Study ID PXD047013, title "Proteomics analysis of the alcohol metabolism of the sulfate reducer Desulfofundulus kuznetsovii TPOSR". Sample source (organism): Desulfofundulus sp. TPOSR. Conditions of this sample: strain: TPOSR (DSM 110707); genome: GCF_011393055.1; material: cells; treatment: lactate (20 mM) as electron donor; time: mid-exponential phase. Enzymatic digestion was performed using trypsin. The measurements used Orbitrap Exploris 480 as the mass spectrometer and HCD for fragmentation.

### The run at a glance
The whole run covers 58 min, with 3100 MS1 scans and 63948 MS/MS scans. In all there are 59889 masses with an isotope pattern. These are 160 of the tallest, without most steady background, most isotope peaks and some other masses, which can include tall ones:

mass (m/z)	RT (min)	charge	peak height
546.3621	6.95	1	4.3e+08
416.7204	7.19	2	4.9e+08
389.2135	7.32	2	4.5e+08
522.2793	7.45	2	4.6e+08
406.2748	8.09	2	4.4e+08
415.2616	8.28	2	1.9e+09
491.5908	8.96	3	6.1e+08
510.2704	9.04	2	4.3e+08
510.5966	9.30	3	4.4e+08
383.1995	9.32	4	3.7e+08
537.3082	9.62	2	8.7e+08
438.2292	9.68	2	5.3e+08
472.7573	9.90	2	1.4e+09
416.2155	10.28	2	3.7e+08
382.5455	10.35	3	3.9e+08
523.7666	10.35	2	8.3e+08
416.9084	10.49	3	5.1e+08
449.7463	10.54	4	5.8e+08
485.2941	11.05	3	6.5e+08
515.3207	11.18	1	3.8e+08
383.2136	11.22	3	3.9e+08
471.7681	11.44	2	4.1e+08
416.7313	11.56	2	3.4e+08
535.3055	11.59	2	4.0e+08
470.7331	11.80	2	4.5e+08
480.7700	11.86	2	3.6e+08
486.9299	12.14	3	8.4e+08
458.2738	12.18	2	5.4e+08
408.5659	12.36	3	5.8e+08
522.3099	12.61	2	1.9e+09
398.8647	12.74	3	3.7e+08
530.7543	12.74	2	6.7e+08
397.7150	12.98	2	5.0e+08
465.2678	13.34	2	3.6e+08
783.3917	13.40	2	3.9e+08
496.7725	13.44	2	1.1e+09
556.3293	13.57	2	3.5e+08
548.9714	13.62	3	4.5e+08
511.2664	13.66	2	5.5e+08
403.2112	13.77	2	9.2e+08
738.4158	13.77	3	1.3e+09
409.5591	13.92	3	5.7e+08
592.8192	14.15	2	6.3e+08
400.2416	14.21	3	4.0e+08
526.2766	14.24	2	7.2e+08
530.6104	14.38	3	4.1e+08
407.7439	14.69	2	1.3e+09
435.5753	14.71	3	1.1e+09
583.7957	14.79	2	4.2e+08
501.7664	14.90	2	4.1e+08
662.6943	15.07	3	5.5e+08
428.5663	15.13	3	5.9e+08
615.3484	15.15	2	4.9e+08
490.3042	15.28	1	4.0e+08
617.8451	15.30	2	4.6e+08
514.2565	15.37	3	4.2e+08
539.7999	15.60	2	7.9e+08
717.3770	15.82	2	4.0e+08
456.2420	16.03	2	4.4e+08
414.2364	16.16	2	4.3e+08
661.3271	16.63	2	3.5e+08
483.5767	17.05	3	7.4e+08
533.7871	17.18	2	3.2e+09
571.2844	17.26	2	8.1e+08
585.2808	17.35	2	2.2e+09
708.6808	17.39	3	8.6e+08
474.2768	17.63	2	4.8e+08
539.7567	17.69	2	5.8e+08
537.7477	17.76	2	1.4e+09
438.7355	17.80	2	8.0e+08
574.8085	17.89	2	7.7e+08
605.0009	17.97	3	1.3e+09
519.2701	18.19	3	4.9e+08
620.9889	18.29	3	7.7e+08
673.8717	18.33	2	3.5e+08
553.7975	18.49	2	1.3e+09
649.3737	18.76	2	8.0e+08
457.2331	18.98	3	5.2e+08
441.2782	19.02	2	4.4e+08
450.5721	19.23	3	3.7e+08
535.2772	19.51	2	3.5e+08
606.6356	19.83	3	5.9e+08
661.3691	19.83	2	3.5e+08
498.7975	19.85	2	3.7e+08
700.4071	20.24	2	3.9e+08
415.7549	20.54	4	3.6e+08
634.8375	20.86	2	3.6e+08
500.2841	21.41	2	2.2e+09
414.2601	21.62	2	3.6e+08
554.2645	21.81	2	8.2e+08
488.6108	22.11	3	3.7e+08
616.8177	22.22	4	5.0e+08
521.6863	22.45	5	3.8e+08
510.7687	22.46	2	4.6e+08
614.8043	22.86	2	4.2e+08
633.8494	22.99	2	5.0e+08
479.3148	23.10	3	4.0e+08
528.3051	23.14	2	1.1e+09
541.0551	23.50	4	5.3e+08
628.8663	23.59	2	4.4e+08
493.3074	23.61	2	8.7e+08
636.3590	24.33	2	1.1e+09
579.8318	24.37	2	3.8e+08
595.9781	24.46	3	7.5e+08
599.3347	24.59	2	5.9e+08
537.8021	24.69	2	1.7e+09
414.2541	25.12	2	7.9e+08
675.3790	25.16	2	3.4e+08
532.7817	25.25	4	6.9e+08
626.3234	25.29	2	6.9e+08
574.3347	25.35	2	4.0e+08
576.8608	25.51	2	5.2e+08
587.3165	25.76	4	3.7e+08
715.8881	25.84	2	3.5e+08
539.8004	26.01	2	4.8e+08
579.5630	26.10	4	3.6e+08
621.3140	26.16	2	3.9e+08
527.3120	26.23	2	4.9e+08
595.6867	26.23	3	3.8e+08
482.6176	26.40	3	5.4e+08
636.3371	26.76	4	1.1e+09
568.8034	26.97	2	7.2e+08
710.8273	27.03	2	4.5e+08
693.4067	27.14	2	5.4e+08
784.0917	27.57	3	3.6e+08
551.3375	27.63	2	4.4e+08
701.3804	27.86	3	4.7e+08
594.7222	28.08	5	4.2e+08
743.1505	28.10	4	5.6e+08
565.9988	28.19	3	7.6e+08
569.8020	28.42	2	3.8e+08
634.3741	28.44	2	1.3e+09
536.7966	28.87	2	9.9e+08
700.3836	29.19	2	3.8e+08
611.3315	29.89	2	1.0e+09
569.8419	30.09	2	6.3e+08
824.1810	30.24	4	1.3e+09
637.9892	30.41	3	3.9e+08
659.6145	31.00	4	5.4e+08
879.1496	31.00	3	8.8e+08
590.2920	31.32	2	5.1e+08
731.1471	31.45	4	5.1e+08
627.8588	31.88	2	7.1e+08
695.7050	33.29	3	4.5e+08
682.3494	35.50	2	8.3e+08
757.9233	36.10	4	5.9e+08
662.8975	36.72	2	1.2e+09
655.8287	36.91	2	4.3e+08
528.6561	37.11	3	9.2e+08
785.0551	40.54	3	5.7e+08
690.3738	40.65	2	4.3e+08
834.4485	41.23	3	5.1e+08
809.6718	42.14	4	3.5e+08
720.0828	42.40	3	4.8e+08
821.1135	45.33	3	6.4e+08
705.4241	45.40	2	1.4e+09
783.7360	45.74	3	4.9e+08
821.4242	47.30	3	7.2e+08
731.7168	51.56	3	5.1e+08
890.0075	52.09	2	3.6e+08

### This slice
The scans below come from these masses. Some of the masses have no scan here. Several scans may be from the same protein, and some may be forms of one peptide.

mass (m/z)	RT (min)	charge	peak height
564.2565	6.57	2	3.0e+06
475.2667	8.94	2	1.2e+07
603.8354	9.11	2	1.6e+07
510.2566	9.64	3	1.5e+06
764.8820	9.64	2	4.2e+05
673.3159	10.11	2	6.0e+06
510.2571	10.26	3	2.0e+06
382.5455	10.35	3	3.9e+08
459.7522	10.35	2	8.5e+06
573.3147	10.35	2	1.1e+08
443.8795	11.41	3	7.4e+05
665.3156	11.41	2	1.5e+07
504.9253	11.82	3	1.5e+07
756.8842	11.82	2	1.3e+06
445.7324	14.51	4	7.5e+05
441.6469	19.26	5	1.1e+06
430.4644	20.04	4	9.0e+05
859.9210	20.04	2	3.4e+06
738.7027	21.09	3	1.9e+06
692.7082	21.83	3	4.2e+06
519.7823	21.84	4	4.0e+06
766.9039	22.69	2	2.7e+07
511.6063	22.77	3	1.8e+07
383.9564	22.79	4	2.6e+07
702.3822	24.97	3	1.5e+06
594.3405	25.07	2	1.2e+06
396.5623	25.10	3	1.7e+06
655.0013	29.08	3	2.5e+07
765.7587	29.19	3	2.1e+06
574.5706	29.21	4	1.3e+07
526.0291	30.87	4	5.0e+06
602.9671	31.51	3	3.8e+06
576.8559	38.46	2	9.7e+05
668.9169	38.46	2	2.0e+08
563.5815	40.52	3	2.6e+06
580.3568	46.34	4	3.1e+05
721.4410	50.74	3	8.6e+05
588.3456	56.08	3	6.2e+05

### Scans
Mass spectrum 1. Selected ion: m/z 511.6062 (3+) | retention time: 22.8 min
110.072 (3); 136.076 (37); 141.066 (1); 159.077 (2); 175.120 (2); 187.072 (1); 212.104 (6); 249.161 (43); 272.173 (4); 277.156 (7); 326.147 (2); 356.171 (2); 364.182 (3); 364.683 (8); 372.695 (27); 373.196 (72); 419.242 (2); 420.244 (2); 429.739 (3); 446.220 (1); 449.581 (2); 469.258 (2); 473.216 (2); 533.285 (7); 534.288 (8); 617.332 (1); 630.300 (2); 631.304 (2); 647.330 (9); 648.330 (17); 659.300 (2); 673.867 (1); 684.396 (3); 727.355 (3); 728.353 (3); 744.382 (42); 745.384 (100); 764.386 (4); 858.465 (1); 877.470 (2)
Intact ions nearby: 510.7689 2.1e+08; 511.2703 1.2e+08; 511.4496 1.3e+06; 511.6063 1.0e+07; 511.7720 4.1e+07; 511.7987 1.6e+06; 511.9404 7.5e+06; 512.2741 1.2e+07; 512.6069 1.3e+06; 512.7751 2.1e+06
Fragment annotation: 175.120: y1 | 469.258: y3 | 764.386: y6 | 877.470: y7 | 617.332: y10^2+ | 673.867: y11^2+ | 449.581: y11^3+ | 187.072: b2 | 159.077: a2 | 110.072: Imm-H
Sequences that fit: {"GELNNKISAHFFR": "90%"}

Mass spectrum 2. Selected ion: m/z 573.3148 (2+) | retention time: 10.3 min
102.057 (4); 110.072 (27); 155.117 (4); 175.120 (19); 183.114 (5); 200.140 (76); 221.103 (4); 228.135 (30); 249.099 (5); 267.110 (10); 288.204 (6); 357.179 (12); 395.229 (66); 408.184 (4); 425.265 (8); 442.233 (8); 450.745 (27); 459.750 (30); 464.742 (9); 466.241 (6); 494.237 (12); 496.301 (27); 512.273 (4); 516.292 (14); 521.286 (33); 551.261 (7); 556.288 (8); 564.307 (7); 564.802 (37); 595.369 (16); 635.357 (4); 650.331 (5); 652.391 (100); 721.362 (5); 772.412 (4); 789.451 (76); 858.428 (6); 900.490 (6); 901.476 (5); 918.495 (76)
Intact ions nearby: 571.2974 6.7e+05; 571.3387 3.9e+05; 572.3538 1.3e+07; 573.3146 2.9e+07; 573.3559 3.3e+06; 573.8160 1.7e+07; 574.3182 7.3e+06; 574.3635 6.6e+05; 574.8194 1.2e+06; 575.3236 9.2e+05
Fragment annotation: 175.120: y1 | 288.204: y2 | 425.265: y3 | 496.301: y4 | 595.369: y5 | 652.391: y6 | 789.451: y7 | 395.229: y7^2+ | 918.495: y8 | 459.750: y8^2+ | 516.292: y9^2+ | 228.135: b2 | 357.179: b3 | 494.237: b4 | 551.261: b5 | 650.331: b6 | 721.362: b7 | 858.428: b8 | 900.490: y8-H2O | 450.745: y8-H2O^2+ | 200.140: a2 | 466.241: a4 | 564.307: p-H2O^2+ | 564.802: p-NH3^2+ | 249.099: int. EH-H2O | 267.110: int. EH | 102.057: Imm-E | 110.072: Imm-H
Sequences that fit: {"NIEHGVAHIR": "99%"}

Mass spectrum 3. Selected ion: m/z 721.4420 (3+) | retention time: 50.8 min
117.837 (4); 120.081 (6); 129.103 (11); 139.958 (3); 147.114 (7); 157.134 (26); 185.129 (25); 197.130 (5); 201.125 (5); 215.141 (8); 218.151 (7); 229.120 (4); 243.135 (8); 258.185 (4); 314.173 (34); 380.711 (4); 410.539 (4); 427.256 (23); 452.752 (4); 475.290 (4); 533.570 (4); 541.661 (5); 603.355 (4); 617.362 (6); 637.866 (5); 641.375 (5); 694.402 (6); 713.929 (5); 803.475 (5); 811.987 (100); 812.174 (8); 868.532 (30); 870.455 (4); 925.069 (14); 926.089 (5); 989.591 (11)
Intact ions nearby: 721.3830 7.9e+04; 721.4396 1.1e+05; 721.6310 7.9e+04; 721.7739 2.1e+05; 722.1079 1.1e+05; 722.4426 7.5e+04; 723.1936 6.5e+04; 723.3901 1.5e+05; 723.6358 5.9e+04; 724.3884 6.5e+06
Fragment annotation: 147.114: y1 | 218.151: y2 | 475.290: y5 | 617.362: y7 | 713.929: y14^2+ | 811.987: y16^2+ | 868.532: y17^2+ | 925.069: y18^2+ | 989.591: y19^2+ | 185.129: b2 | 314.173: b3 | 427.256: b4 | 129.103: y1-H2O | 201.125: y2-NH3 | 803.475: y16-NH3^2+ | 157.134: a2 | 197.130: int. PV | 215.141: int. LE-CO | 229.120: int. VE | 243.135: int. LE
Sequences that fit: {"ALEIIPVEVVVRNIAAGSLAK": "90%"}

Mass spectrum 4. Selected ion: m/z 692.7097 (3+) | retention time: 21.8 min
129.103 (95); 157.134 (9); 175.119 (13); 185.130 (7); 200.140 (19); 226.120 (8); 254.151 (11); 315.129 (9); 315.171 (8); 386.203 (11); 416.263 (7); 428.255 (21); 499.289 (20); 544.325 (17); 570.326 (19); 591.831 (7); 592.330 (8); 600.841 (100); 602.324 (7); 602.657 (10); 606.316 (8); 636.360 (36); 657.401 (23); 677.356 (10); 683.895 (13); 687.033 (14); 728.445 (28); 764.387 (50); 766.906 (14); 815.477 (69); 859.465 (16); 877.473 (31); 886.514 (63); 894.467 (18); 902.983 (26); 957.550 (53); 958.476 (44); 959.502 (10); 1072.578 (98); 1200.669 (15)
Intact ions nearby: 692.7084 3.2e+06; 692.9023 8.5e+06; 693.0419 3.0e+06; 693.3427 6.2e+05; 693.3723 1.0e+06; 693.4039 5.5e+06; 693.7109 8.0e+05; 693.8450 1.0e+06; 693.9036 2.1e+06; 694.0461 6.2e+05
Compared with scan 1, this peptide measures about 543.31 Da heavier. The peaks in common include scan 1's y1, y6 and y7.
Fragment annotation: 175.119: y1 | 606.316: y4 | 677.356: y5 | 764.387: y6 | 877.473: y7 | 766.906: y13^2+ | 859.465: y15^2+ | 902.983: y16^2+ | 602.324: y16^3+ | 894.467: y16-NH3^2+ | 254.151: b3-H2O | 687.033: p-NH3^3+ | 428.255: int. KGEL | 602.657: y16^3+ isotope
Sequences that fit: {"GTISGKGELNNKISAHFFR": "99%"}

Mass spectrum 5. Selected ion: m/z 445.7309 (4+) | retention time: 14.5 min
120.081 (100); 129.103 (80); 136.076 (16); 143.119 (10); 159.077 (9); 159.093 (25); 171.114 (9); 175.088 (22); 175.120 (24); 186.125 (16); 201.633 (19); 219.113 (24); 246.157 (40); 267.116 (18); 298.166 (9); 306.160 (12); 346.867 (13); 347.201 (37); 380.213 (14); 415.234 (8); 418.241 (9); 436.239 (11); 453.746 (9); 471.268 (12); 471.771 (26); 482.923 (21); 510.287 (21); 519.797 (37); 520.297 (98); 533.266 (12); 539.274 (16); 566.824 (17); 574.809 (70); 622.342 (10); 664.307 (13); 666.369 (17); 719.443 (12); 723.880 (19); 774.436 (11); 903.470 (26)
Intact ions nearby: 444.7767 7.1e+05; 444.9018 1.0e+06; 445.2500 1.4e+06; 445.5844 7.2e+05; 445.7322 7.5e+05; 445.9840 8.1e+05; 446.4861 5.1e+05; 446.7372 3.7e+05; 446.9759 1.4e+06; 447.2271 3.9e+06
Fragment annotation: 175.120: y1 | 418.241: y3 | 533.266: y4 | 774.436: y6 | 566.824: y9^2+ | 666.369: y11^2+ | 723.880: y12^2+ | 482.923: y12^3+ | 622.342: y10-NH3^2+ | 306.160: a2 | 120.081: Imm-F | 159.093: Imm-W
Sequences that fit: {"FWDAQTKEKLDKDR": "85%", "anything else": "15%"}

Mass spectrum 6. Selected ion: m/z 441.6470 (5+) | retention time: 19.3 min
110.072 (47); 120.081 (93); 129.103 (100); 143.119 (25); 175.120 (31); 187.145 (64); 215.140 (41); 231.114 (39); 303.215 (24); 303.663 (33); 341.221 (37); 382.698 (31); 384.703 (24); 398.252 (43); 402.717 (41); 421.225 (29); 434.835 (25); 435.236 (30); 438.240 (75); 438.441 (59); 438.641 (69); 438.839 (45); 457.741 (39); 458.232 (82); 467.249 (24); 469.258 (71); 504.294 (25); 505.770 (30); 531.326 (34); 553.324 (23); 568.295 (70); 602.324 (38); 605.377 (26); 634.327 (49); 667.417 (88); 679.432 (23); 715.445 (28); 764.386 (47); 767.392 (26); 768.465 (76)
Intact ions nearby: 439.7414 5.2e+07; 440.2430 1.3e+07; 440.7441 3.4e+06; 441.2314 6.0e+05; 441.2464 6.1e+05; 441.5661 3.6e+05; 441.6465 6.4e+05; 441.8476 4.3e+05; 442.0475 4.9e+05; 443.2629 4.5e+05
Compared with scan 4, this peptide measures about 128.09 Da heavier. Shared peaks include scan 4's y1, y6 and y16^3+.
Fragment annotation: 175.120: y1 | 469.258: y3 | 303.663: y4^2+ | 764.386: y6 | 382.698: y6^2+ | 602.324: y16^3+ | 421.225: b9-NH3^2+ | 438.240: p-NH3^5+ | 110.072: Imm-H | 120.081: Imm-F | 438.441: p-NH3^5+ isotope | 438.641: p-NH3^5+ 2nd isotope | 438.839: p-NH3^5+ 3rd isotope
Sequences that fit: {"KGTISGKGELNNKISAHFFR": "90%"}

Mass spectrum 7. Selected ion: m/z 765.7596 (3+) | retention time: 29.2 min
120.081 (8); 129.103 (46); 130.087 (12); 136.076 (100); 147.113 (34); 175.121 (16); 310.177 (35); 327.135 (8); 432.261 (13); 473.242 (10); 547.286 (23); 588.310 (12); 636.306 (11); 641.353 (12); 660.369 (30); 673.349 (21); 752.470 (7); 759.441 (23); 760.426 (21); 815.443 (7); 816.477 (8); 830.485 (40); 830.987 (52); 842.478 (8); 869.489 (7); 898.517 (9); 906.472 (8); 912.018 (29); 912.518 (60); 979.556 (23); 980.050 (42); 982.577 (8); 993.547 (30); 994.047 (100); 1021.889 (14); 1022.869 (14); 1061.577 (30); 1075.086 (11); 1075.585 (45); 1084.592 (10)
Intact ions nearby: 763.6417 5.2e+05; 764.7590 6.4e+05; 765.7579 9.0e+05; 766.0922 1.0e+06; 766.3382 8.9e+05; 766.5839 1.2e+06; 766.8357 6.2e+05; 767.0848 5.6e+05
Fragment annotation: 147.113: y1 | 310.177: y2 | 473.242: y3 | 636.306: y4 | 869.489: b9 | 982.577: b10 | 830.485: b16^2+ | 912.018: b17^2+ | 993.547: b18^2+ | 1075.086: b19^2+ | 129.103: y1-H2O | 130.087: y1-NH3 | 1061.577: y19-NH3^2+ | 588.310: int. PVVEY | 136.076: Imm-Y | 830.987: b16^2+ isotope | 912.518: b17^2+ isotope
Sequences that fit: {"RLGLAEGTALPRPVVEYYYK": "90%"}

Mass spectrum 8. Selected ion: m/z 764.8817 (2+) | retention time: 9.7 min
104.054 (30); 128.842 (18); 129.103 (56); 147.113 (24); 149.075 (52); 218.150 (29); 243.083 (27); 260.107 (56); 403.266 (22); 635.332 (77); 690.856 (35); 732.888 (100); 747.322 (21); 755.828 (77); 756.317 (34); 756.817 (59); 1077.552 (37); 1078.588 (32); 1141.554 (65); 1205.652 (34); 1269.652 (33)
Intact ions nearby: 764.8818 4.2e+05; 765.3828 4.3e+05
Fragment annotation: 147.113: y1 | 218.150: y2 | 403.266: y4 | 1141.554: y10 | 1269.652: y11 | 635.332: y11^2+ | 260.107: b2 | 129.103: y1-H2O | 1077.552: y10-CH4SO | 1205.652: y11-CH4SO | 243.083: b2-NH3 | 104.054: Imm-M
Sequences that fit: {"MQKGEM[Oxidation]LYEGKAK": "90%"}

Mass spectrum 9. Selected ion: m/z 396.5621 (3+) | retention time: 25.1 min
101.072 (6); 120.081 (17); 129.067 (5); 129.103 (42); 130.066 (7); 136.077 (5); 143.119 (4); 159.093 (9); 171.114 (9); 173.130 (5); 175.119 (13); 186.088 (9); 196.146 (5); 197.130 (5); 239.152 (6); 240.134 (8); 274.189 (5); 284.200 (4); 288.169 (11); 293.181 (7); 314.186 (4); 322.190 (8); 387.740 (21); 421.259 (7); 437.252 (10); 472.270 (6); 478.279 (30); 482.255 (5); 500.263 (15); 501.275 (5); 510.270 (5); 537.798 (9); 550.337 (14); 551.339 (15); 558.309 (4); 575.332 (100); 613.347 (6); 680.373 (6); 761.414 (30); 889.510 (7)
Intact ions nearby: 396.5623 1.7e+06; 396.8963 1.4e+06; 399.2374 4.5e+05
Fragment annotation: 175.119: y1 | 322.190: y2 | 421.259: y3 | 478.279: y4 | 575.332: y5 | 288.169: y5^2+ | 761.414: y6 | 889.510: y7 | 537.798: y9^2+ | 171.114: b2 | 613.347: b5 | 558.309: y5-NH3 | 143.119: a2 | 186.088: int. GQ | 314.186: int. GQK | 500.263: int. GQKW | 101.072: Imm-Q | 120.081: Imm-F | 159.093: Imm-W
Sequences that fit: {"LGQKWPGVFR": "99%"}

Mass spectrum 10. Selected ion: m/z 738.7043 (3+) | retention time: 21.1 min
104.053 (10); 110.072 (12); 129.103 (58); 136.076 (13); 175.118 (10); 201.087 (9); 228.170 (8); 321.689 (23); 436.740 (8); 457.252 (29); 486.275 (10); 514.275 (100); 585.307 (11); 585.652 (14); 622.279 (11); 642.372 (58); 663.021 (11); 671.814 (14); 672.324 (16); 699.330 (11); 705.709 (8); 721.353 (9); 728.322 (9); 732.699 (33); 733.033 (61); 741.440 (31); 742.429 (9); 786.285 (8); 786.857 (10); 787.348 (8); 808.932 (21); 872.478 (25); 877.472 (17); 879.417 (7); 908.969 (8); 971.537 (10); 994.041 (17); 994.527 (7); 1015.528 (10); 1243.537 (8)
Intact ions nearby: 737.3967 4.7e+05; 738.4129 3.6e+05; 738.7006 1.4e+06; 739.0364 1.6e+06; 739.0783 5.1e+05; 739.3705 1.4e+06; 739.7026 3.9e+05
Fragment annotation: 175.118: y1 | 457.252: y5 | 514.275: y6 | 642.372: y7 | 321.689: y7^2+ | 741.440: y8 | 872.478: y9 | 436.740: y9^2+ | 971.537: y10 | 486.275: y10^2+ | 808.932: y16^2+ | 877.472: y17^2+ | 201.087: b2 | 786.285: b7 | 1243.537: b11 | 622.279: b11^2+ | 671.814: b12^2+ | 786.857: b14^2+ | 879.417: b16^2+ | 728.322: b13-H2O^2+ | 732.699: p-H2O^3+ | 733.033: p-NH3^3+ | 228.170: int. VK | 104.053: Imm-M | 110.072: Imm-H
Sequences that fit: {"EAMEHGMKTVEVMVKGPGAGR": "99%"}

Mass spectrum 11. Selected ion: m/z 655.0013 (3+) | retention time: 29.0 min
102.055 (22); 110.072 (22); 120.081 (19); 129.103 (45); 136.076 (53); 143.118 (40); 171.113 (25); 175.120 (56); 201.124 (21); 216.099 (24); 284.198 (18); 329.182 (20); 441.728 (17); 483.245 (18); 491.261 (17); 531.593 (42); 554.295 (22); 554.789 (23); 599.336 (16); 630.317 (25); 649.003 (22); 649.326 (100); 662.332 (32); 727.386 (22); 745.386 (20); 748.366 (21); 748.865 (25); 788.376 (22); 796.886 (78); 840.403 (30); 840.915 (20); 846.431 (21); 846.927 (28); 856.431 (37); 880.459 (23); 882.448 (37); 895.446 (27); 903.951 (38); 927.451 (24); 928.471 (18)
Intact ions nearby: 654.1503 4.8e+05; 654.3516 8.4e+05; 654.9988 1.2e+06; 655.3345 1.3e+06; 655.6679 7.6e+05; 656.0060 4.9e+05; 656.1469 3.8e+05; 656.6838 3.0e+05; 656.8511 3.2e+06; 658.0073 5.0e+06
Fragment annotation: 175.120: y1 | 554.295: y8^2+ | 846.431: y14^2+ | 903.951: y15^2+ | 727.386: b7 | 856.431: b8 | 927.451: b9 | 599.336: y4-NH3 | 895.446: y15-NH3^2+ | 649.003: p-H2O^3+ | 649.326: p-NH3^3+ | 102.055: Imm-E | 136.076: Imm-Y | 846.927: y14^2+ isotope
Sequences that fit: {"RDLGGVEEAYQEVWRR": "90%"}

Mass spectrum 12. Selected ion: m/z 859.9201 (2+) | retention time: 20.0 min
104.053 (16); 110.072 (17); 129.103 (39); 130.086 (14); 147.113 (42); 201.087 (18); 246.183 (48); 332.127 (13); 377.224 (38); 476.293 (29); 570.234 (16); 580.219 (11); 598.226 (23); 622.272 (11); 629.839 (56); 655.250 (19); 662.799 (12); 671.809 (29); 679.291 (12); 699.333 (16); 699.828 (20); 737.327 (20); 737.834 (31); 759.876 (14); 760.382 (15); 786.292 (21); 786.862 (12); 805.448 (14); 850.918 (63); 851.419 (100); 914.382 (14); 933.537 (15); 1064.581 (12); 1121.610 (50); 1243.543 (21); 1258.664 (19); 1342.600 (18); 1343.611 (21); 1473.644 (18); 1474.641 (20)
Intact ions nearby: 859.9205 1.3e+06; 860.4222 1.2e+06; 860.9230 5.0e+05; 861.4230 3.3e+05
Against scan 10, this peptide measures about 495.27 Da lighter. Shared peaks include that scan's b2, b7, b11, b11^2+, b12^2+ and b14^2+. Moved by the same mass, divided by the ion's charge: scan 10's y17^2+ to 629.839 (y11^2+ here).
Fragment annotation: 147.113: y1 | 246.183: y2 | 377.224: y3 | 476.293: y4 | 805.448: y7 | 933.537: y8 | 1064.581: y9 | 1121.610: y10 | 1258.664: y11 | 629.839: y11^2+ | 759.876: y13^2+ | 201.087: b2 | 332.127: b3 | 598.226: b5 | 655.250: b6 | 786.292: b7 | 914.382: b8 | 1243.543: b11 | 622.272: b11^2+ | 1342.600: b12 | 671.809: b12^2+ | 1473.644: b13 | 737.327: b13^2+ | 786.862: b14^2+ | 129.103: y1-H2O | 130.086: y1-NH3 | 580.219: b5-H2O | 662.799: b12-H2O^2+ | 570.234: a5 | 850.918: p-H2O^2+ | 104.053: Imm-M | 110.072: Imm-H | 737.834: b13^2+ isotope | 760.382: y13^2+ isotope | 851.419: p-H2O^2+ isotope | 1343.611: b12 isotope | 1474.641: b13 isotope
Sequences that fit: {"EAMEHGMKTVEVMVK": "99%"}

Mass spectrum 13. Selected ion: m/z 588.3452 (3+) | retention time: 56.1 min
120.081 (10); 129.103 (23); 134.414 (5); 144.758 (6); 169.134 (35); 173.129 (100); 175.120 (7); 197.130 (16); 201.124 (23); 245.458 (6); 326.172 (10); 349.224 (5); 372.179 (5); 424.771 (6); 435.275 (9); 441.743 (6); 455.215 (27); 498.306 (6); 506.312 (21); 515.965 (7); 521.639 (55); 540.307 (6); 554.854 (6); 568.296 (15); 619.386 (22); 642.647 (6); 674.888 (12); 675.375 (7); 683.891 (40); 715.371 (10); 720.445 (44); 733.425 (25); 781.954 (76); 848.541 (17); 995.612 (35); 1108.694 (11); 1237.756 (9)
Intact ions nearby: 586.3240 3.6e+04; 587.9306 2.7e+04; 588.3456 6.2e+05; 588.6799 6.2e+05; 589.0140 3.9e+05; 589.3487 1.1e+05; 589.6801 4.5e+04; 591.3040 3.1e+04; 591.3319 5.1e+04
Fragment annotation: 175.120: y1 | 435.275: y3 | 506.312: y4 | 720.445: y6 | 848.541: y7 | 424.771: y7^2+ | 995.612: y8 | 498.306: y8^2+ | 1108.694: y9 | 554.854: y9^2+ | 683.891: y11^2+ | 733.425: y12^2+ | 781.954: y13^2+ | 521.639: y13^3+ | 201.124: b2 | 674.888: y11-H2O^2+ | 675.375: y11-NH3^2+ | 173.129: a2 | 169.134: int. PV-CO | 197.130: int. PV | 326.172: int. PVE | 372.179: int. EEI | 455.215: int. PVEE | 715.371: int. PVEEIF | 120.081: Imm-F
Sequences that fit: {"SLPVEEIFKTLALFR": "99%"}

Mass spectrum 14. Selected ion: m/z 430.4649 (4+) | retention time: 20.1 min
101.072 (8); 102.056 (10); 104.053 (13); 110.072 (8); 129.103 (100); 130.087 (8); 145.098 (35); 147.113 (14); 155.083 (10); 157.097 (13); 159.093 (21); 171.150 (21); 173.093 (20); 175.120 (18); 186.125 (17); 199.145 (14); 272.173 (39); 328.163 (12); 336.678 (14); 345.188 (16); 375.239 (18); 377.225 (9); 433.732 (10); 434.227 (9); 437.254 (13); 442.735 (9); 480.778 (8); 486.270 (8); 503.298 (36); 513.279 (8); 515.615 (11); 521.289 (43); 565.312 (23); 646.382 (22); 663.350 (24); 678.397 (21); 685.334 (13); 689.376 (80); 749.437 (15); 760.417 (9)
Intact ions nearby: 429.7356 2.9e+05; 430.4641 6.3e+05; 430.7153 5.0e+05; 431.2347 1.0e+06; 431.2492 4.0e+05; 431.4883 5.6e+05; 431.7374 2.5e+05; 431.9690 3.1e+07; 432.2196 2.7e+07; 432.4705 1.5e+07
Fragment annotation: 147.113: y1 | 377.225: y3 | 129.103: y1-H2O | 130.087: y1-NH3 | 102.056: a1 | 173.093: a2 | 104.053: Imm-M | 110.072: Imm-H
Sequences that fit: {"EAMEHGMKTVEVMVK": "60%", "anything else": "40%"}

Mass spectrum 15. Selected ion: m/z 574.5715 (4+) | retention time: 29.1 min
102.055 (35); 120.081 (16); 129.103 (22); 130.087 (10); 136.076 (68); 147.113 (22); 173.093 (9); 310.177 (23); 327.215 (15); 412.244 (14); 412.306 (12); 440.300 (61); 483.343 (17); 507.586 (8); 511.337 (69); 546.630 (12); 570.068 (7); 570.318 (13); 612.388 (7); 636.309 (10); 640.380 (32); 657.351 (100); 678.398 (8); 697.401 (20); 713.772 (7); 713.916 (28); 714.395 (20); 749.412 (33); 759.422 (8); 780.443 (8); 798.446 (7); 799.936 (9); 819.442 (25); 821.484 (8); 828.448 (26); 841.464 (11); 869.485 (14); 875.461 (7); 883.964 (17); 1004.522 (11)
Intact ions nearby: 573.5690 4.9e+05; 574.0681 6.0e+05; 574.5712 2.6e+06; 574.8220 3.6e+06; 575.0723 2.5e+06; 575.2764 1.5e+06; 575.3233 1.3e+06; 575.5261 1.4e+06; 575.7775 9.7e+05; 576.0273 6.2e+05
Same neutral mass as scan 7, in a different charge state and at about the same time. Shared peaks include scan 7's b9, y1, y2 and y4.
Fragment annotation: 147.113: y1 | 310.177: y2 | 636.309: y4 | 657.351: y10^2+ | 749.412: y12^2+ | 799.936: y13^2+ | 828.448: y14^2+ | 327.215: b3 | 440.300: b4 | 511.337: b5 | 640.380: b6 | 697.401: b7 | 798.446: b8 | 869.485: b9 | 129.103: y1-H2O | 130.087: y1-NH3 | 819.442: y14-H2O^2+ | 883.964: y15-H2O^2+ | 780.443: b8-H2O | 821.484: b16-H2O^2+ | 412.306: a4 | 483.343: a5 | 612.388: a6 | 570.068: p-H2O^4+ | 570.318: p-NH3^4+ | 173.093: int. TA | 678.398: int. PRPVVE | 102.055: Imm-E | 136.076: Imm-Y
Sequences that fit: {"RLGLAEGTALPRPVVEYYYK": "99%"}

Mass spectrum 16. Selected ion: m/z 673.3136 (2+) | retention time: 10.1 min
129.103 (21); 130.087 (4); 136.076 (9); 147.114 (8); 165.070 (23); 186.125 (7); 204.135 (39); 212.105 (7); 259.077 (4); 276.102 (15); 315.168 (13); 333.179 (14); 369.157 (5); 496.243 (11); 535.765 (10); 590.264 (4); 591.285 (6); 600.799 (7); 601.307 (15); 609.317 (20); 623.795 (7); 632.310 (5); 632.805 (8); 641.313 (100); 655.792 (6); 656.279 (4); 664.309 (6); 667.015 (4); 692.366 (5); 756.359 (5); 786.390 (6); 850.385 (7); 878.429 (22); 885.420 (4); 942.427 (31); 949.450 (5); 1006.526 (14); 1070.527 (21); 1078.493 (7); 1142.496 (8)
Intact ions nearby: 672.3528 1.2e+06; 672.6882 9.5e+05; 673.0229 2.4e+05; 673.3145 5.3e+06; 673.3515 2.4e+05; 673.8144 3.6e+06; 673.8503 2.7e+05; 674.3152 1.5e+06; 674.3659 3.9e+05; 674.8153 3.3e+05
Fragment annotation: 147.114: y1 | 204.135: y2 | 333.179: y3 | 496.243: y4 | 756.359: y6 | 942.427: y8 | 1070.527: y9 | 535.765: y9^2+ | 276.102: b2 | 590.264: b5 | 369.157: b6^2+ | 850.385: b7 | 1142.496: b9 | 129.103: y1-H2O | 130.087: y1-NH3 | 186.125: y2-H2O | 315.168: y3-H2O | 692.366: y6-CH4SO | 878.429: y8-CH4SO | 1006.526: y9-CH4SO | 591.285: y10-NH3^2+ | 212.105: b2-CH4SO | 259.077: b2-NH3 | 786.390: b7-CH4SO | 949.450: b8-CH4SO | 1078.493: b9-CH4SO | 641.313: p-CH4SO^2+ | 664.309: p-H2O^2+ | 136.076: Imm-Y
Sequences that fit: {"M[Oxidation]QKGEM[Oxidation]LYEGK": "99%"}

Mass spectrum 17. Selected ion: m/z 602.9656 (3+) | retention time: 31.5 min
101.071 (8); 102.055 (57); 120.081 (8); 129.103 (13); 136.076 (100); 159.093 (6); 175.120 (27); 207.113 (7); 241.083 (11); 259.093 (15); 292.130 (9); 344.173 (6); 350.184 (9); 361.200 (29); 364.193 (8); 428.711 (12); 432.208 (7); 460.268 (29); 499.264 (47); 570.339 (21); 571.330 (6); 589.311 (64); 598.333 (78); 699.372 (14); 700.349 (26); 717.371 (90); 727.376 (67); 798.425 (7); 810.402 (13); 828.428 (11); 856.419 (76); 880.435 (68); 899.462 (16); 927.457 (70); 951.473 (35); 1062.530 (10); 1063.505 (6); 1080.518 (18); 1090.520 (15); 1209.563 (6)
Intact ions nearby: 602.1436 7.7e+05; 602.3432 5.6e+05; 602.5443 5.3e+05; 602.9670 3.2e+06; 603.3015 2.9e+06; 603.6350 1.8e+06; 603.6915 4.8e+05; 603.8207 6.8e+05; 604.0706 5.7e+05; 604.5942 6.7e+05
Relative to scan 11, the neutral mass is about 156.11 Da lighter. Shared peaks include that scan's b7, b8, b9 and y1.
Fragment annotation: 175.120: y1 | 361.200: y2 | 460.268: y3 | 589.311: y4 | 717.371: y5 | 880.435: y6 | 951.473: y7 | 1080.518: y8 | 1209.563: y9 | 499.264: b5 | 598.333: b6 | 727.376: b7 | 364.193: b7^2+ | 856.419: b8 | 428.711: b8^2+ | 927.457: b9 | 1090.520: b10 | 344.173: y2-NH3 | 700.349: y5-NH3 | 350.184: y5-H2O^2+ | 432.208: y6-NH3^2+ | 570.339: a6 | 828.428: a8 | 899.462: a9 | 1062.530: a10 | 241.083: int. EE-H2O | 259.093: int. EE | 292.130: int. YQ | 101.071: Imm-Q | 102.055: Imm-E | 136.076: Imm-Y | 159.093: Imm-W
Sequences that fit: {"RDLGGVEEAYQEVWR": "99%"}

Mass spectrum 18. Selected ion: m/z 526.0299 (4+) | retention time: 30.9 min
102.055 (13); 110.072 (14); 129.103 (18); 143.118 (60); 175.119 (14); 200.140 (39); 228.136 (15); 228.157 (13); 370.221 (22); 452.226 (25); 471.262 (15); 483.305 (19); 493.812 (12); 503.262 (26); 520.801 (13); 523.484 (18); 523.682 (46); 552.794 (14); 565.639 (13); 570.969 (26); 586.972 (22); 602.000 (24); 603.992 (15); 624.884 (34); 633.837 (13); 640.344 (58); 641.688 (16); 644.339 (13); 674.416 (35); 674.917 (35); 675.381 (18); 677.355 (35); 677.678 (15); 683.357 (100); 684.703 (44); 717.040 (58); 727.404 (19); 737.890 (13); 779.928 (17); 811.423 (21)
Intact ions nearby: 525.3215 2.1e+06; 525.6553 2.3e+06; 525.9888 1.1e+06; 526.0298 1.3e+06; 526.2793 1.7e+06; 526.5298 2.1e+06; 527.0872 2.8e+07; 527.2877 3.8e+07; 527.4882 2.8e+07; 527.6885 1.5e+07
Fragment annotation: 175.119: y1 | 503.262: y8^2+ | 552.794: y9^2+ | 737.890: y12^2+ | 811.423: y13^2+ | 586.972: y14^3+ | 644.339: y16^3+ | 471.262: y8-CH4SO^2+ | 143.118: a2 | 102.055: Imm-E | 110.072: Imm-H
Sequences that fit: {"GIATHFLEQVGD[Methyl]REM[Oxidation]LVR": "20%", "GIATHFLEQVGDRE[Methyl]M[Oxidation]LVR": "10%", "GIATHFLEQVGDR[Methyl]EM[Oxidation]LVR": "10%", "anything else": "60%"}
Too few site-determining ions to place the modification firmly.

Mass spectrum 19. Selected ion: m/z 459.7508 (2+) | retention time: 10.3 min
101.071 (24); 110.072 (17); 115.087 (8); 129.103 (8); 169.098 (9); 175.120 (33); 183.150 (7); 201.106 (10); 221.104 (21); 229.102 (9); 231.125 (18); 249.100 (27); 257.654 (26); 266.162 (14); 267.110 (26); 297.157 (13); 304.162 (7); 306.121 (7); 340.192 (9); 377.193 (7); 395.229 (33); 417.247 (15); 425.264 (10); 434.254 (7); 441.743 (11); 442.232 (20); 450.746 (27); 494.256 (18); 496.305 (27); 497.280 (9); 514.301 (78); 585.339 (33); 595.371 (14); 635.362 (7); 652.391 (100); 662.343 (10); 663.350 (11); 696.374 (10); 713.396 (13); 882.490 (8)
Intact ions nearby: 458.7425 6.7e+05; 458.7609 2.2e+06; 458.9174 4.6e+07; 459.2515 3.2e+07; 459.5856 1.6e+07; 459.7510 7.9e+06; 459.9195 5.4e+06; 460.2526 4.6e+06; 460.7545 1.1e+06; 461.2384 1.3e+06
Compared with scan 2, this peptide measures about 227.13 Da lighter. The two peak together, so the shorter may have broken off the longer in the ion source. Recurring here: scan 2's y1, y3, y4, y5, y6 and y7^2+. Moved by the same mass: that scan's b4 to 267.110 (b2 here).
Fragment annotation: 175.120: y1 | 425.264: y3 | 496.305: y4 | 595.371: y5 | 652.391: y6 | 395.229: y7^2+ | 267.110: b2 | 635.362: y6-NH3 | 249.100: b2-H2O | 306.121: b3-H2O | 450.746: p-H2O^2+ | 110.072: Imm-H
Sequences that fit: {"EHGVAHIR": "99%"}

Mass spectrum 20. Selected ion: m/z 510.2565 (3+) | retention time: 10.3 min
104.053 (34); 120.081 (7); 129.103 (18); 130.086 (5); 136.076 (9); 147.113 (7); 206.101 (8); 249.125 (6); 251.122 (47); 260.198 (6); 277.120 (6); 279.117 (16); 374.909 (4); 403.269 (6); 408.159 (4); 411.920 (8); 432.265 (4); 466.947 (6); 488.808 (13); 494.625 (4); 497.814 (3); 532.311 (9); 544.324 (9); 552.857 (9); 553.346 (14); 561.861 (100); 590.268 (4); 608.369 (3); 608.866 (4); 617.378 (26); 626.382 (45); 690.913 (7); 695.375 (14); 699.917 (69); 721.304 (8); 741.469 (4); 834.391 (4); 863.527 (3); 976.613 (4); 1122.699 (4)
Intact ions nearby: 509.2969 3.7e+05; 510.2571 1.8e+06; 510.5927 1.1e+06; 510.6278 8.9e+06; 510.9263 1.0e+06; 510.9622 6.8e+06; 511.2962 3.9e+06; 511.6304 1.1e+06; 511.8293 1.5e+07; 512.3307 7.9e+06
Fragment annotation: 147.113: y1 | 403.269: y4 | 532.311: y5 | 695.375: y6 | 590.268: b5 | 721.304: b6 | 834.391: b7 | 129.103: y1-H2O | 130.086: y1-NH3 | 104.053: Imm-M | 136.076: Imm-Y
Sequences that fit: {"M[Oxidation]QKGEMLYEGKAK": "75%", "MQKGEM[Oxidation]LYEGKAK": "25%"}
Too few site-determining ions to place the modification firmly.

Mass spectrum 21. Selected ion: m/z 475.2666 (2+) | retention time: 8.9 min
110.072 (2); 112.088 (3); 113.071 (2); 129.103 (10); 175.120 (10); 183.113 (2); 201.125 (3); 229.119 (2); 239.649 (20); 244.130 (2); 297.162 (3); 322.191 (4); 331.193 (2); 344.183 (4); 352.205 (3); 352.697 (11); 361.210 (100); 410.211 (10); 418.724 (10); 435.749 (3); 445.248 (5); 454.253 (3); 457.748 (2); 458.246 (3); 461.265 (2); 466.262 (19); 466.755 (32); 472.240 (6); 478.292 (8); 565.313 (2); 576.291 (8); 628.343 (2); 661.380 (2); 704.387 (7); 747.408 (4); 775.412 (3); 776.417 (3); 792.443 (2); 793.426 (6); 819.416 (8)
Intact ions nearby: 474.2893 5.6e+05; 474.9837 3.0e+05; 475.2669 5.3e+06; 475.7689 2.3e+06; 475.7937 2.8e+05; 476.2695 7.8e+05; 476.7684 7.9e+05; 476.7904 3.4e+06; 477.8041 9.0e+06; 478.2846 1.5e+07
Fragment annotation: 175.120: y1 | 322.191: y2 | 478.292: y3 | 297.162: y4^2+ | 361.210: y5^2+ | 418.724: y6^2+ | 229.119: b2 | 472.240: b4 | 628.343: b5 | 775.412: b6 | 461.265: y3-NH3 | 576.291: y4-NH3 | 704.387: y5-NH3 | 352.205: y5-H2O^2+ | 352.697: y5-NH3^2+ | 819.416: y6-NH3 | 410.211: y6-NH3^2+ | 201.125: a2 | 466.262: p-H2O^2+ | 466.755: p-NH3^2+ | 244.130: int. DK | 112.088: Imm-R-NH3
Sequences that fit: {"LDKDRFR": "99%"}

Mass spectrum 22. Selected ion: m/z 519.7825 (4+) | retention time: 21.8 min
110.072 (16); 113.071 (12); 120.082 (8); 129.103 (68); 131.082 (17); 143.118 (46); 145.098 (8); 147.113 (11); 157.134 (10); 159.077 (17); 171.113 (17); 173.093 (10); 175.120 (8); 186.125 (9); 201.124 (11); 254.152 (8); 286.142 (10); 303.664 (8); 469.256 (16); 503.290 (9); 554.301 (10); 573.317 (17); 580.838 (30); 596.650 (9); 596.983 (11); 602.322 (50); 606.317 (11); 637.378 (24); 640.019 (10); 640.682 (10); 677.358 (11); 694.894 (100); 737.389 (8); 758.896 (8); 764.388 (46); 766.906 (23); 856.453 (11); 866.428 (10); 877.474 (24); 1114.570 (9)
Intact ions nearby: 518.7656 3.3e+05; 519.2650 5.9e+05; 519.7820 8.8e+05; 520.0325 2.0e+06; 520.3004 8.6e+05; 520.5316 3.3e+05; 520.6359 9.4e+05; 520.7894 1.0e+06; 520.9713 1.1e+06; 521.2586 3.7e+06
Same neutral mass as scan 4, in a different charge state and at about the same time. The peaks in common include that scan's y1, y4, y5, y6, y7, y13^2+ and y16^3+.
Fragment annotation: 175.120: y1 | 469.256: y3 | 606.317: y4 | 303.664: y4^2+ | 677.358: y5 | 764.388: y6 | 877.474: y7 | 503.290: y8^2+ | 766.906: y13^2+ | 554.301: y14^3+ | 573.317: y15^3+ | 602.322: y16^3+ | 640.019: y17^3+ | 159.077: b2 | 254.152: b3-H2O | 131.082: a2 | 186.125: int. GK | 201.124: int. IS | 110.072: Imm-H | 120.082: Imm-F
Sequences that fit: {"GTISGKGELNNKISAHFFR": "99%"}

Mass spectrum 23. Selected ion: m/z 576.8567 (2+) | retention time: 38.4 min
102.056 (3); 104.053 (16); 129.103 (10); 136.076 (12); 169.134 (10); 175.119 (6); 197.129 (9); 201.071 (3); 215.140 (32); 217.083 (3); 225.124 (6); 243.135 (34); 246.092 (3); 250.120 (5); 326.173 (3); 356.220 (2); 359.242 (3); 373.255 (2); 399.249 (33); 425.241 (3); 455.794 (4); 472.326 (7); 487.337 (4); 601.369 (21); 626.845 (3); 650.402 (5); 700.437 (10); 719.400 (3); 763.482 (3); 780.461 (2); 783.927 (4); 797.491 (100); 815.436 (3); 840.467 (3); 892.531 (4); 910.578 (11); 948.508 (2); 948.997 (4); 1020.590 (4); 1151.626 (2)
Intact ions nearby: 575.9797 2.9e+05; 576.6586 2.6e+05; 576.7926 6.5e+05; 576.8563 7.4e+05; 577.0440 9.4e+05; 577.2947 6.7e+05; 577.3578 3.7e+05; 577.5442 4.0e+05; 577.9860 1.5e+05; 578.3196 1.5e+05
Fragment annotation: 175.119: y1 | 373.255: y3 | 472.326: y4 | 601.369: y5 | 700.437: y6 | 797.491: y7 | 399.249: y7^2+ | 910.578: y8 | 455.794: y8^2+ | 243.135: b2 | 356.220: b3 | 780.461: b7 | 225.124: b2-H2O | 102.056: a1 | 215.140: a2 | 169.134: int. PV-CO | 197.129: int. PV | 326.173: int. PVE | 425.241: int. PVEV
Sequences that fit: {"EIIPVEVVVR": "99%"}

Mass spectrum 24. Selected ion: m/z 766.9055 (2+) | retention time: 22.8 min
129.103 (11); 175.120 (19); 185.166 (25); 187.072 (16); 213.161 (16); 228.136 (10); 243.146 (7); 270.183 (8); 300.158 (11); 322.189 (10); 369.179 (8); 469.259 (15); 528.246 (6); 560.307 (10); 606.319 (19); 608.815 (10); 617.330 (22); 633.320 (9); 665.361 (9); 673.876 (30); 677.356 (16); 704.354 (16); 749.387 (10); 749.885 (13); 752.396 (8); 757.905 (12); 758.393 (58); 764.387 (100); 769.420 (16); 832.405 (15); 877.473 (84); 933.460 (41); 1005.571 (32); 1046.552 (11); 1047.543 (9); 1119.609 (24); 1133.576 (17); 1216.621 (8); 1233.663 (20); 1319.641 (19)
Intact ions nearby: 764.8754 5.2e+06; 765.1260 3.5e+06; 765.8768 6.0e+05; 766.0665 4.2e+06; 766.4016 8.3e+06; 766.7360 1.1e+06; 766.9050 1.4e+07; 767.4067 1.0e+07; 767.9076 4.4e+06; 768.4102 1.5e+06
Same neutral mass as scan 1, at another charge and at about the same time. Recurring here: that scan's b2, y1, y3, y6, y7, y10^2+ and y11^2+.
Fragment annotation: 175.120: y1 | 322.189: y2 | 469.259: y3 | 606.319: y4 | 677.356: y5 | 764.387: y6 | 877.473: y7 | 1005.571: y8 | 1119.609: y9 | 560.307: y9^2+ | 1233.663: y10 | 617.330: y10^2+ | 673.876: y11^2+ | 187.072: b2 | 300.158: b3 | 528.246: b5 | 769.420: b7 | 1216.621: y10-NH3 | 608.815: y10-NH3^2+ | 665.361: y11-NH3^2+ | 752.396: b7-NH3 | 1046.552: b10-H2O | 757.905: p-H2O^2+ | 758.393: p-NH3^2+ | 228.136: int. LN | 243.146: int. NK
Sequences that fit: {"GELNNKISAHFFR": "99%"}

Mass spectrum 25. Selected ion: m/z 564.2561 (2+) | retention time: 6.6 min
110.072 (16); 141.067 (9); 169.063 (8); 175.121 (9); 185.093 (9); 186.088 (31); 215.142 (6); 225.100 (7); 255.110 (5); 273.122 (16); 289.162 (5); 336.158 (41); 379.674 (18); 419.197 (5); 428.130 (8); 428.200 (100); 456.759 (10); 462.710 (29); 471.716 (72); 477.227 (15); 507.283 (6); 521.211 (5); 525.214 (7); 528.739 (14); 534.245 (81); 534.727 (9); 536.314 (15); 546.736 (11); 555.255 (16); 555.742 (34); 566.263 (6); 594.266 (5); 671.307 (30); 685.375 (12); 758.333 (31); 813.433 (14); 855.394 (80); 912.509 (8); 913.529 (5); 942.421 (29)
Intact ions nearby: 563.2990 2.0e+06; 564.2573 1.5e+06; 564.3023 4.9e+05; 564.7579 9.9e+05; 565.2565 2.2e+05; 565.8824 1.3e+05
Fragment annotation: 289.162: y3 | 477.227: y5 | 534.245: y6 | 671.307: y7 | 336.158: y7^2+ | 758.333: y8 | 379.674: y8^2+ | 855.394: y9 | 428.200: y9^2+ | 942.421: y10 | 471.716: y10^2+ | 528.739: y11^2+ | 186.088: b2 | 273.122: b3 | 594.266: b6 | 419.197: y9-H2O^2+ | 462.710: y10-H2O^2+ | 169.063: b2-NH3 | 255.110: b3-H2O | 555.255: p-H2O^2+ | 555.742: p-NH3^2+ | 185.093: int. SP | 225.100: int. SH | 110.072: Imm-H
Sequences that fit: {"ANSPSHGGMGRG": "99%"}

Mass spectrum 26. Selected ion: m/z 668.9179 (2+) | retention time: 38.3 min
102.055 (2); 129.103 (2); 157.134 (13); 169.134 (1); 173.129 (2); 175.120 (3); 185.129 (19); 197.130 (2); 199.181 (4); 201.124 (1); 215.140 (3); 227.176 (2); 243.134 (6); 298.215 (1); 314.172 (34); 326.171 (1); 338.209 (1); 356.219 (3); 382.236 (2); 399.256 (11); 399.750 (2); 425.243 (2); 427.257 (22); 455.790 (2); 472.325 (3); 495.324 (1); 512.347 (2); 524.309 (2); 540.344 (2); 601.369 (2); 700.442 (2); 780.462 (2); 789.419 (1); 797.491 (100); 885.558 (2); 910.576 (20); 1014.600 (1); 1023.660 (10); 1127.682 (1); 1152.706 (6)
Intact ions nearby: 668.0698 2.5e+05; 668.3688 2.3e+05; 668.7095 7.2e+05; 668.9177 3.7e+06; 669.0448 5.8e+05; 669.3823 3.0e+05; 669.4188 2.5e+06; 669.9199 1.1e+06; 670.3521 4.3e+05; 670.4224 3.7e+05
Compared with scan 23, this peptide measures about 184.12 Da heavier. The two peak together, so the shorter may have broken off the longer in the ion source. Shared peaks include that scan's y1, y4, y5, y6, y7, y8 and y8^2+. Moved by the same mass: scan 23's b2 to 427.257 (b4 here), b3 to 540.344 (b5 here).
Fragment annotation: 175.120: y1 | 472.325: y4 | 601.369: y5 | 700.442: y6 | 797.491: y7 | 910.576: y8 | 455.790: y8^2+ | 1023.660: y9 | 1152.706: y10 | 185.129: b2 | 314.172: b3 | 427.257: b4 | 540.344: b5 | 780.462: y7-NH3 | 157.134: a2 | 512.347: a5 | 169.134: int. PV-CO | 197.130: int. PV | 199.181: int. II-CO | 215.140: int. LE-CO | 227.176: int. II | 243.134: int. LE | 298.215: int. VVV | 326.171: int. PVE | 338.209: int. LEI-H2O | 356.219: int. LEI | 425.243: int. PVEV | 524.309: int. PVEVV | 102.055: Imm-E
Sequences that fit: {"ALEIIPVEVVVR": "99%"}

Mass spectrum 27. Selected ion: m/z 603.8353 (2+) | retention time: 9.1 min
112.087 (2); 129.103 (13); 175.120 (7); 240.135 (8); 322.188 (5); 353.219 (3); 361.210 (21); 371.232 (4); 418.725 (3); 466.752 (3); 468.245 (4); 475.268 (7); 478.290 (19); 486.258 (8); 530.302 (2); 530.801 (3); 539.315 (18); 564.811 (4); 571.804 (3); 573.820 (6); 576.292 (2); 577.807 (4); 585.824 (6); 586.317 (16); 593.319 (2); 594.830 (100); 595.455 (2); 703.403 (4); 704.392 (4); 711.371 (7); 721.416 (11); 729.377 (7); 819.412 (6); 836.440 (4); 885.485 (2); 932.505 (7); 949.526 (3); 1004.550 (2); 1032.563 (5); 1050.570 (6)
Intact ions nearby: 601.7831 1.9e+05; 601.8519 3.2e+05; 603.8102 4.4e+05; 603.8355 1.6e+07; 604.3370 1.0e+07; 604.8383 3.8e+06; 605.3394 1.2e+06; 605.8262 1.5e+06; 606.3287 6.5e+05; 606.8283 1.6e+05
Relative to scan 21, this peptide measures about 257.14 Da heavier. The peaks in common include scan 21's y1, y2, y3, y5^2+ and y6^2+. Shifted by that mass: scan 21's b2 to 486.258 (b4 here), b4 to 729.377 (b6 here), b5 to 885.485 (b7 here), b6 to 1032.563 (b8 here).
Fragment annotation: 175.120: y1 | 322.188: y2 | 478.290: y3 | 593.319: y4 | 721.416: y5 | 361.210: y5^2+ | 836.440: y6 | 418.725: y6^2+ | 949.526: y7 | 475.268: y7^2+ | 539.315: y8^2+ | 371.232: b3 | 486.258: b4 | 729.377: b6 | 885.485: b7 | 1032.563: b8 | 576.292: y4-NH3 | 703.403: y5-H2O | 704.392: y5-NH3 | 819.412: y6-NH3 | 932.505: y7-NH3 | 466.752: y7-NH3^2+ | 530.302: y8-H2O^2+ | 530.801: y8-NH3^2+ | 240.135: b2-H2O | 353.219: b3-H2O | 468.245: b4-H2O | 711.371: b6-H2O | 594.830: p-H2O^2+ | 112.087: Imm-R-NH3
Sequences that fit: {"EKLDKDRFR": "99%"}

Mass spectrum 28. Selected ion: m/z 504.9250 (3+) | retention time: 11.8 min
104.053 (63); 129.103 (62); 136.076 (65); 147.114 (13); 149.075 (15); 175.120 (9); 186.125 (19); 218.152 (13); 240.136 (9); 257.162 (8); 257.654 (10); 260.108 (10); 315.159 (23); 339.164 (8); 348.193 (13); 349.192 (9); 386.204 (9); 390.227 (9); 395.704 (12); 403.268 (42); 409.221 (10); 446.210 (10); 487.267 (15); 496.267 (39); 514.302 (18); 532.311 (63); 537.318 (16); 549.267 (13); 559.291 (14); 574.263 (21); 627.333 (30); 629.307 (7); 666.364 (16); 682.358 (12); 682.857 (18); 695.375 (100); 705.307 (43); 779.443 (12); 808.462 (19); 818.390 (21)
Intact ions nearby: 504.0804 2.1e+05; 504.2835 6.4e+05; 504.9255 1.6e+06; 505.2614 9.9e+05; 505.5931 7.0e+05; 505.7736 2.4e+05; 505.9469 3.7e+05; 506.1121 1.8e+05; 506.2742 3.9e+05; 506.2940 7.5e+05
Compared with scan 8, the neutral mass is about 16.00 Da lighter. Recurring here: scan 8's b2, y1, y2 and y4. Moved by the same mass, divided by the ion's charge: that scan's y11^2+ to 627.333.
Fragment annotation: 147.114: y1 | 218.152: y2 | 403.268: y4 | 532.311: y5 | 695.375: y6 | 348.193: y6^2+ | 808.462: y7 | 627.333: y11^2+ | 260.108: b2 | 574.263: b5 | 705.307: b6 | 818.390: b7 | 129.103: y1-H2O | 514.302: y5-H2O | 257.654: y5-H2O^2+ | 682.358: y12-H2O^2+ | 682.857: y12-NH3^2+ | 186.125: int. KG | 257.162: int. QK | 386.204: int. EGKA | 446.210: int. KGEM | 104.053: Imm-M | 136.076: Imm-Y
Sequences that fit: {"MQKGEMLYEGKAK": "99%"}
Likely co-fragmented peptide: ETLEKYAR, 2+, precursor 505.27. Ions: 175.120: y1 | 409.221: y3 | 537.318: y4 | 666.364: y5 | 779.443: y6

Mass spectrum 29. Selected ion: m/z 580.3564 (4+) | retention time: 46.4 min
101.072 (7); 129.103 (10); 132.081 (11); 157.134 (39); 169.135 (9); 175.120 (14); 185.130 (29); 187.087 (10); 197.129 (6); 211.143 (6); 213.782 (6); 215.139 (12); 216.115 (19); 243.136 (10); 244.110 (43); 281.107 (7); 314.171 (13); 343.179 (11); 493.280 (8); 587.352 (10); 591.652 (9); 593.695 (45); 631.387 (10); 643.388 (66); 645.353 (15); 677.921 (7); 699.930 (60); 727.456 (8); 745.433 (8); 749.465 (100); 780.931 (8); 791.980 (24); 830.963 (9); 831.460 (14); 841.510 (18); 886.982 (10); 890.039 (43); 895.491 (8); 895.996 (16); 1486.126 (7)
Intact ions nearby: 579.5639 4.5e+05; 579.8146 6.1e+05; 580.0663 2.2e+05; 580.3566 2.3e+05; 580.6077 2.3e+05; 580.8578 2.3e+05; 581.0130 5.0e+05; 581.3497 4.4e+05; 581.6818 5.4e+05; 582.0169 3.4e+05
Compared with scan 3, this peptide measures about 156.09 Da heavier. Recurring here: that scan's b2 and b3. Moved by the same mass, divided by the ion's charge: scan 3's y5 to 631.387 (y6 here), y14^2+ to 791.980 (y15^2+ here), y16^2+ to 890.039 (y17^2+ here).
Fragment annotation: 175.120: y1 | 631.387: y6 | 677.921: y13^2+ | 727.456: y14^2+ | 791.980: y15^2+ | 841.510: y16^2+ | 890.039: y17^2+ | 593.695: y17^3+ | 185.130: b2 | 314.171: b3 | 157.134: a2
Sequences that fit: {"ALEIIPVEVVVRNIAAGSLAKR": "90%"}

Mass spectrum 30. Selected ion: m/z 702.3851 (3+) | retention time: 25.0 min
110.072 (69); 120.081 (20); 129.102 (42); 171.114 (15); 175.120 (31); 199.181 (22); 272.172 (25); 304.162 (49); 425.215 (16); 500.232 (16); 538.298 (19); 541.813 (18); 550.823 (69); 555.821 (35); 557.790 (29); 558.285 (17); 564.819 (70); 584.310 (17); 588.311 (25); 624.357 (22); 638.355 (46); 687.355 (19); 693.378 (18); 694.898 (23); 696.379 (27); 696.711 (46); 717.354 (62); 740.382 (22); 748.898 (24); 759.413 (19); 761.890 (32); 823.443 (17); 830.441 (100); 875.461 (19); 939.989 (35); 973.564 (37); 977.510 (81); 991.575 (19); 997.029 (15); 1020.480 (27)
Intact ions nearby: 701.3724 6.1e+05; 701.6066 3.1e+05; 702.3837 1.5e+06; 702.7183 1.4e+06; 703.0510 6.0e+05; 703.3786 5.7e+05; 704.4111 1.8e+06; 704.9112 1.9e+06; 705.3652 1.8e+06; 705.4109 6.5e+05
Fragment annotation: no ion series assigned
Sequences that fit: no peptide assigned

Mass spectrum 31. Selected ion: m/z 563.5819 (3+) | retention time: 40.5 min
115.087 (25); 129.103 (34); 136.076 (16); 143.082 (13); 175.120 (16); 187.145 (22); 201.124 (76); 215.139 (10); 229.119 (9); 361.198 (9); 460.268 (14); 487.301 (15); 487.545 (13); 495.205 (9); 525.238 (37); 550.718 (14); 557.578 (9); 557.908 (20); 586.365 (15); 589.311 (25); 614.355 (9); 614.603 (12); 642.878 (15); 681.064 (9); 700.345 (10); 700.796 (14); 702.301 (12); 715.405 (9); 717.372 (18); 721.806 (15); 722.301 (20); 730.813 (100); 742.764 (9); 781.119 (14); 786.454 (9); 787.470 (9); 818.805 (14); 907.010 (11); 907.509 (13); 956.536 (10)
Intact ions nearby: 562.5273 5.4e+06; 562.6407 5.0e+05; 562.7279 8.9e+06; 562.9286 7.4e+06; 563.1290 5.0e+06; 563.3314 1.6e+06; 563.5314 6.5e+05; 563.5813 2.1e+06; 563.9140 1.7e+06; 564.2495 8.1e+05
Against scan 17, this peptide measures about 118.15 Da lighter. The peaks in common include scan 17's y1, y2, y3, y4 and y5.
Fragment annotation: 175.120: y1 | 361.198: y2 | 460.268: y3 | 589.311: y4 | 717.372: y5 | 702.301: y11^2+ | 730.813: y12^2+ | 487.545: y12^3+ | 525.238: y13^3+ | 229.119: b2 | 700.345: y5-NH3 | 721.806: y12-H2O^2+ | 722.301: y12-NH3^2+ | 201.124: a2 | 557.578: p-H2O^3+ | 557.908: p-NH3^3+ | 136.076: Imm-Y
Sequences that fit: {"DLGGVEEAYQEVWR and a calcium ion in place of two protons (+37.947 Da), position not fixed by the fragments": "90%"}

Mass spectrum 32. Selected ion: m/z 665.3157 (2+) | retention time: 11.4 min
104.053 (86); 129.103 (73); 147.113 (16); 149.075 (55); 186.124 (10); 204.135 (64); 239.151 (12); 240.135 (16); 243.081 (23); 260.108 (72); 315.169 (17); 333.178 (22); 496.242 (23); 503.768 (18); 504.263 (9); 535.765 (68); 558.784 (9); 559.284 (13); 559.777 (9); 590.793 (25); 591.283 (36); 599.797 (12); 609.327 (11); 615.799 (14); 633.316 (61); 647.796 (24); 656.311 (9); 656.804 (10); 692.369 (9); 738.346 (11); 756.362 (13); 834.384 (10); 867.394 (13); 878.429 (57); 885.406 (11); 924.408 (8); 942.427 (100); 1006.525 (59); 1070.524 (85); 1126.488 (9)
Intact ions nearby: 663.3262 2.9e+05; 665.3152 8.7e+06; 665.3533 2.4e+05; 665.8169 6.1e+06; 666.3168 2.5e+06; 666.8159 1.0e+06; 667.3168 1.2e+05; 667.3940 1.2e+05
Compared with scan 16, this peptide measures about 16.00 Da lighter. Shared peaks include scan 16's y1, y2, y3, y4, y6, y8, y9 and y9^2+. Moved by the same mass: that scan's b2 to 260.108, b7 to 834.384, b9 to 1126.488.
Fragment annotation: 147.113: y1 | 204.135: y2 | 333.178: y3 | 496.242: y4 | 609.327: y5 | 756.362: y6 | 885.406: y7 | 942.427: y8 | 1070.524: y9 | 535.765: y9^2+ | 599.797: y10^2+ | 260.108: b2 | 834.384: b7 | 1126.488: b9 | 129.103: y1-H2O | 186.124: y2-H2O | 315.169: y3-H2O | 738.346: y6-H2O | 867.394: y7-H2O | 878.429: y8-CH4SO | 1006.525: y9-CH4SO | 503.768: y9-CH4SO^2+ | 590.793: y10-H2O^2+ | 591.283: y10-NH3^2+ | 243.081: b2-NH3 | 633.316: p-CH4SO^2+ | 656.311: p-H2O^2+ | 656.804: p-NH3^2+ | 104.053: Imm-M
Sequences that fit: {"MQKGEM[Oxidation]LYEGK": "99%"}

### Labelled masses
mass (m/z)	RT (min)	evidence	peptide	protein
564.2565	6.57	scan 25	ANSPSHGGMGRG	Predicted Fe-Mo cluster-binding protein, NifX family (A0A1M6I8A3)
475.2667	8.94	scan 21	LDKDRFR	purC
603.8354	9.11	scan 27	EKLDKDRFR	purC
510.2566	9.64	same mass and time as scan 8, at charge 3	MQKGEM[Oxidation]LYEGKAK	purC
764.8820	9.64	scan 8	MQKGEM[Oxidation]LYEGKAK	purC
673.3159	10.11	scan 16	M[Oxidation]QKGEM[Oxidation]LYEGK	purC
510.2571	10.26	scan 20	M[Oxidation]QKGEMLYEGKAK (site uncertain)	purC
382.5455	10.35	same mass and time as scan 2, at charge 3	NIEHGVAHIR	a variant or close relative of rpsK
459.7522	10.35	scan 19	EHGVAHIR	rpsK
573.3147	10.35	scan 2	NIEHGVAHIR	a variant or close relative of rpsK
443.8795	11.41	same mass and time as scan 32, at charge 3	MQKGEM[Oxidation]LYEGK	purC
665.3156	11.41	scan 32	MQKGEM[Oxidation]LYEGK	purC
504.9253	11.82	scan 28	MQKGEMLYEGKAK	purC
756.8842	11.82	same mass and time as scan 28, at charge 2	MQKGEMLYEGKAK	purC
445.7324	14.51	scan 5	FWDAQTKEKLDKDR	purC
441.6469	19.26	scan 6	KGTISGKGELNNKISAHFFR	purC
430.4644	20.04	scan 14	EAMEHGMKTVEVMVK (uncertain)	rpsK, if the peptide is right
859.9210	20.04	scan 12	EAMEHGMKTVEVMVK	rpsK
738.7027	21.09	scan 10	EAMEHGMKTVEVMVKGPGAGR	rpsK
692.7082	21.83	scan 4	GTISGKGELNNKISAHFFR	purC
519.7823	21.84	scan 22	GTISGKGELNNKISAHFFR	purC
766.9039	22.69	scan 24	GELNNKISAHFFR	purC
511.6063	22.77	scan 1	GELNNKISAHFFR	purC
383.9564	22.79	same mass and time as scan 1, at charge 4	GELNNKISAHFFR	purC
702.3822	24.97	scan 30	unlabelled	-
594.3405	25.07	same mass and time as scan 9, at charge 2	LGQKWPGVFR	Uncharacterized protein (A0A1M6JF63)
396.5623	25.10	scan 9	LGQKWPGVFR	Uncharacterized protein (A0A1M6JF63)
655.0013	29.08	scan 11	RDLGGVEEAYQEVWRR	purC
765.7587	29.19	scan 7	RLGLAEGTALPRPVVEYYYK	purC
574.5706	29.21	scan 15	RLGLAEGTALPRPVVEYYYK	purC
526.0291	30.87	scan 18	GIATHFLEQVGD[Methyl]REM[Oxidation]LVR (only a guess)	purC, if the peptide is right
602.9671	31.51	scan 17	RDLGGVEEAYQEVWR	purC
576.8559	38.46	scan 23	EIIPVEVVVR	purC
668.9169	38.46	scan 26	ALEIIPVEVVVR	purC
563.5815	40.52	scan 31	DLGGVEEAYQEVWR with a calcium ion in place of two protons (+37.947 Da); the site is not settled	purC
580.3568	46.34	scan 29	ALEIIPVEVVVRNIAAGSLAKR	purC
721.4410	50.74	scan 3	ALEIIPVEVVVRNIAAGSLAK	purC
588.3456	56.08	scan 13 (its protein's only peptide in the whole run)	SLPVEEIFKTLALFR	bioB (rests on one peptide)

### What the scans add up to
- Scans 1, 3, 4, 5, 6, 7, 8, 11, 15, 16, 17, 20, 21, 22, 23, 24, 26, 27, 28, 29, 31 and 32: 16 peptides of Phosphoribosylaminoimidazole-succinocarboxamide synthase (purC, A0A1M6IVI9, Desulfofundulus thermosubterraneus). These scans cover residues 1-13, 40-59, 83-123 and 200-231 of its 234 residues. Scan 18 may belong here too.
- Scans 2, 10, 12 and 19: 4 peptides of Small ribosomal subunit protein uS11 (rpsK, A0A6N7IMV1, Desulfofundulus thermobenzoicus) or of its close relatives. Scan 14 may belong here too.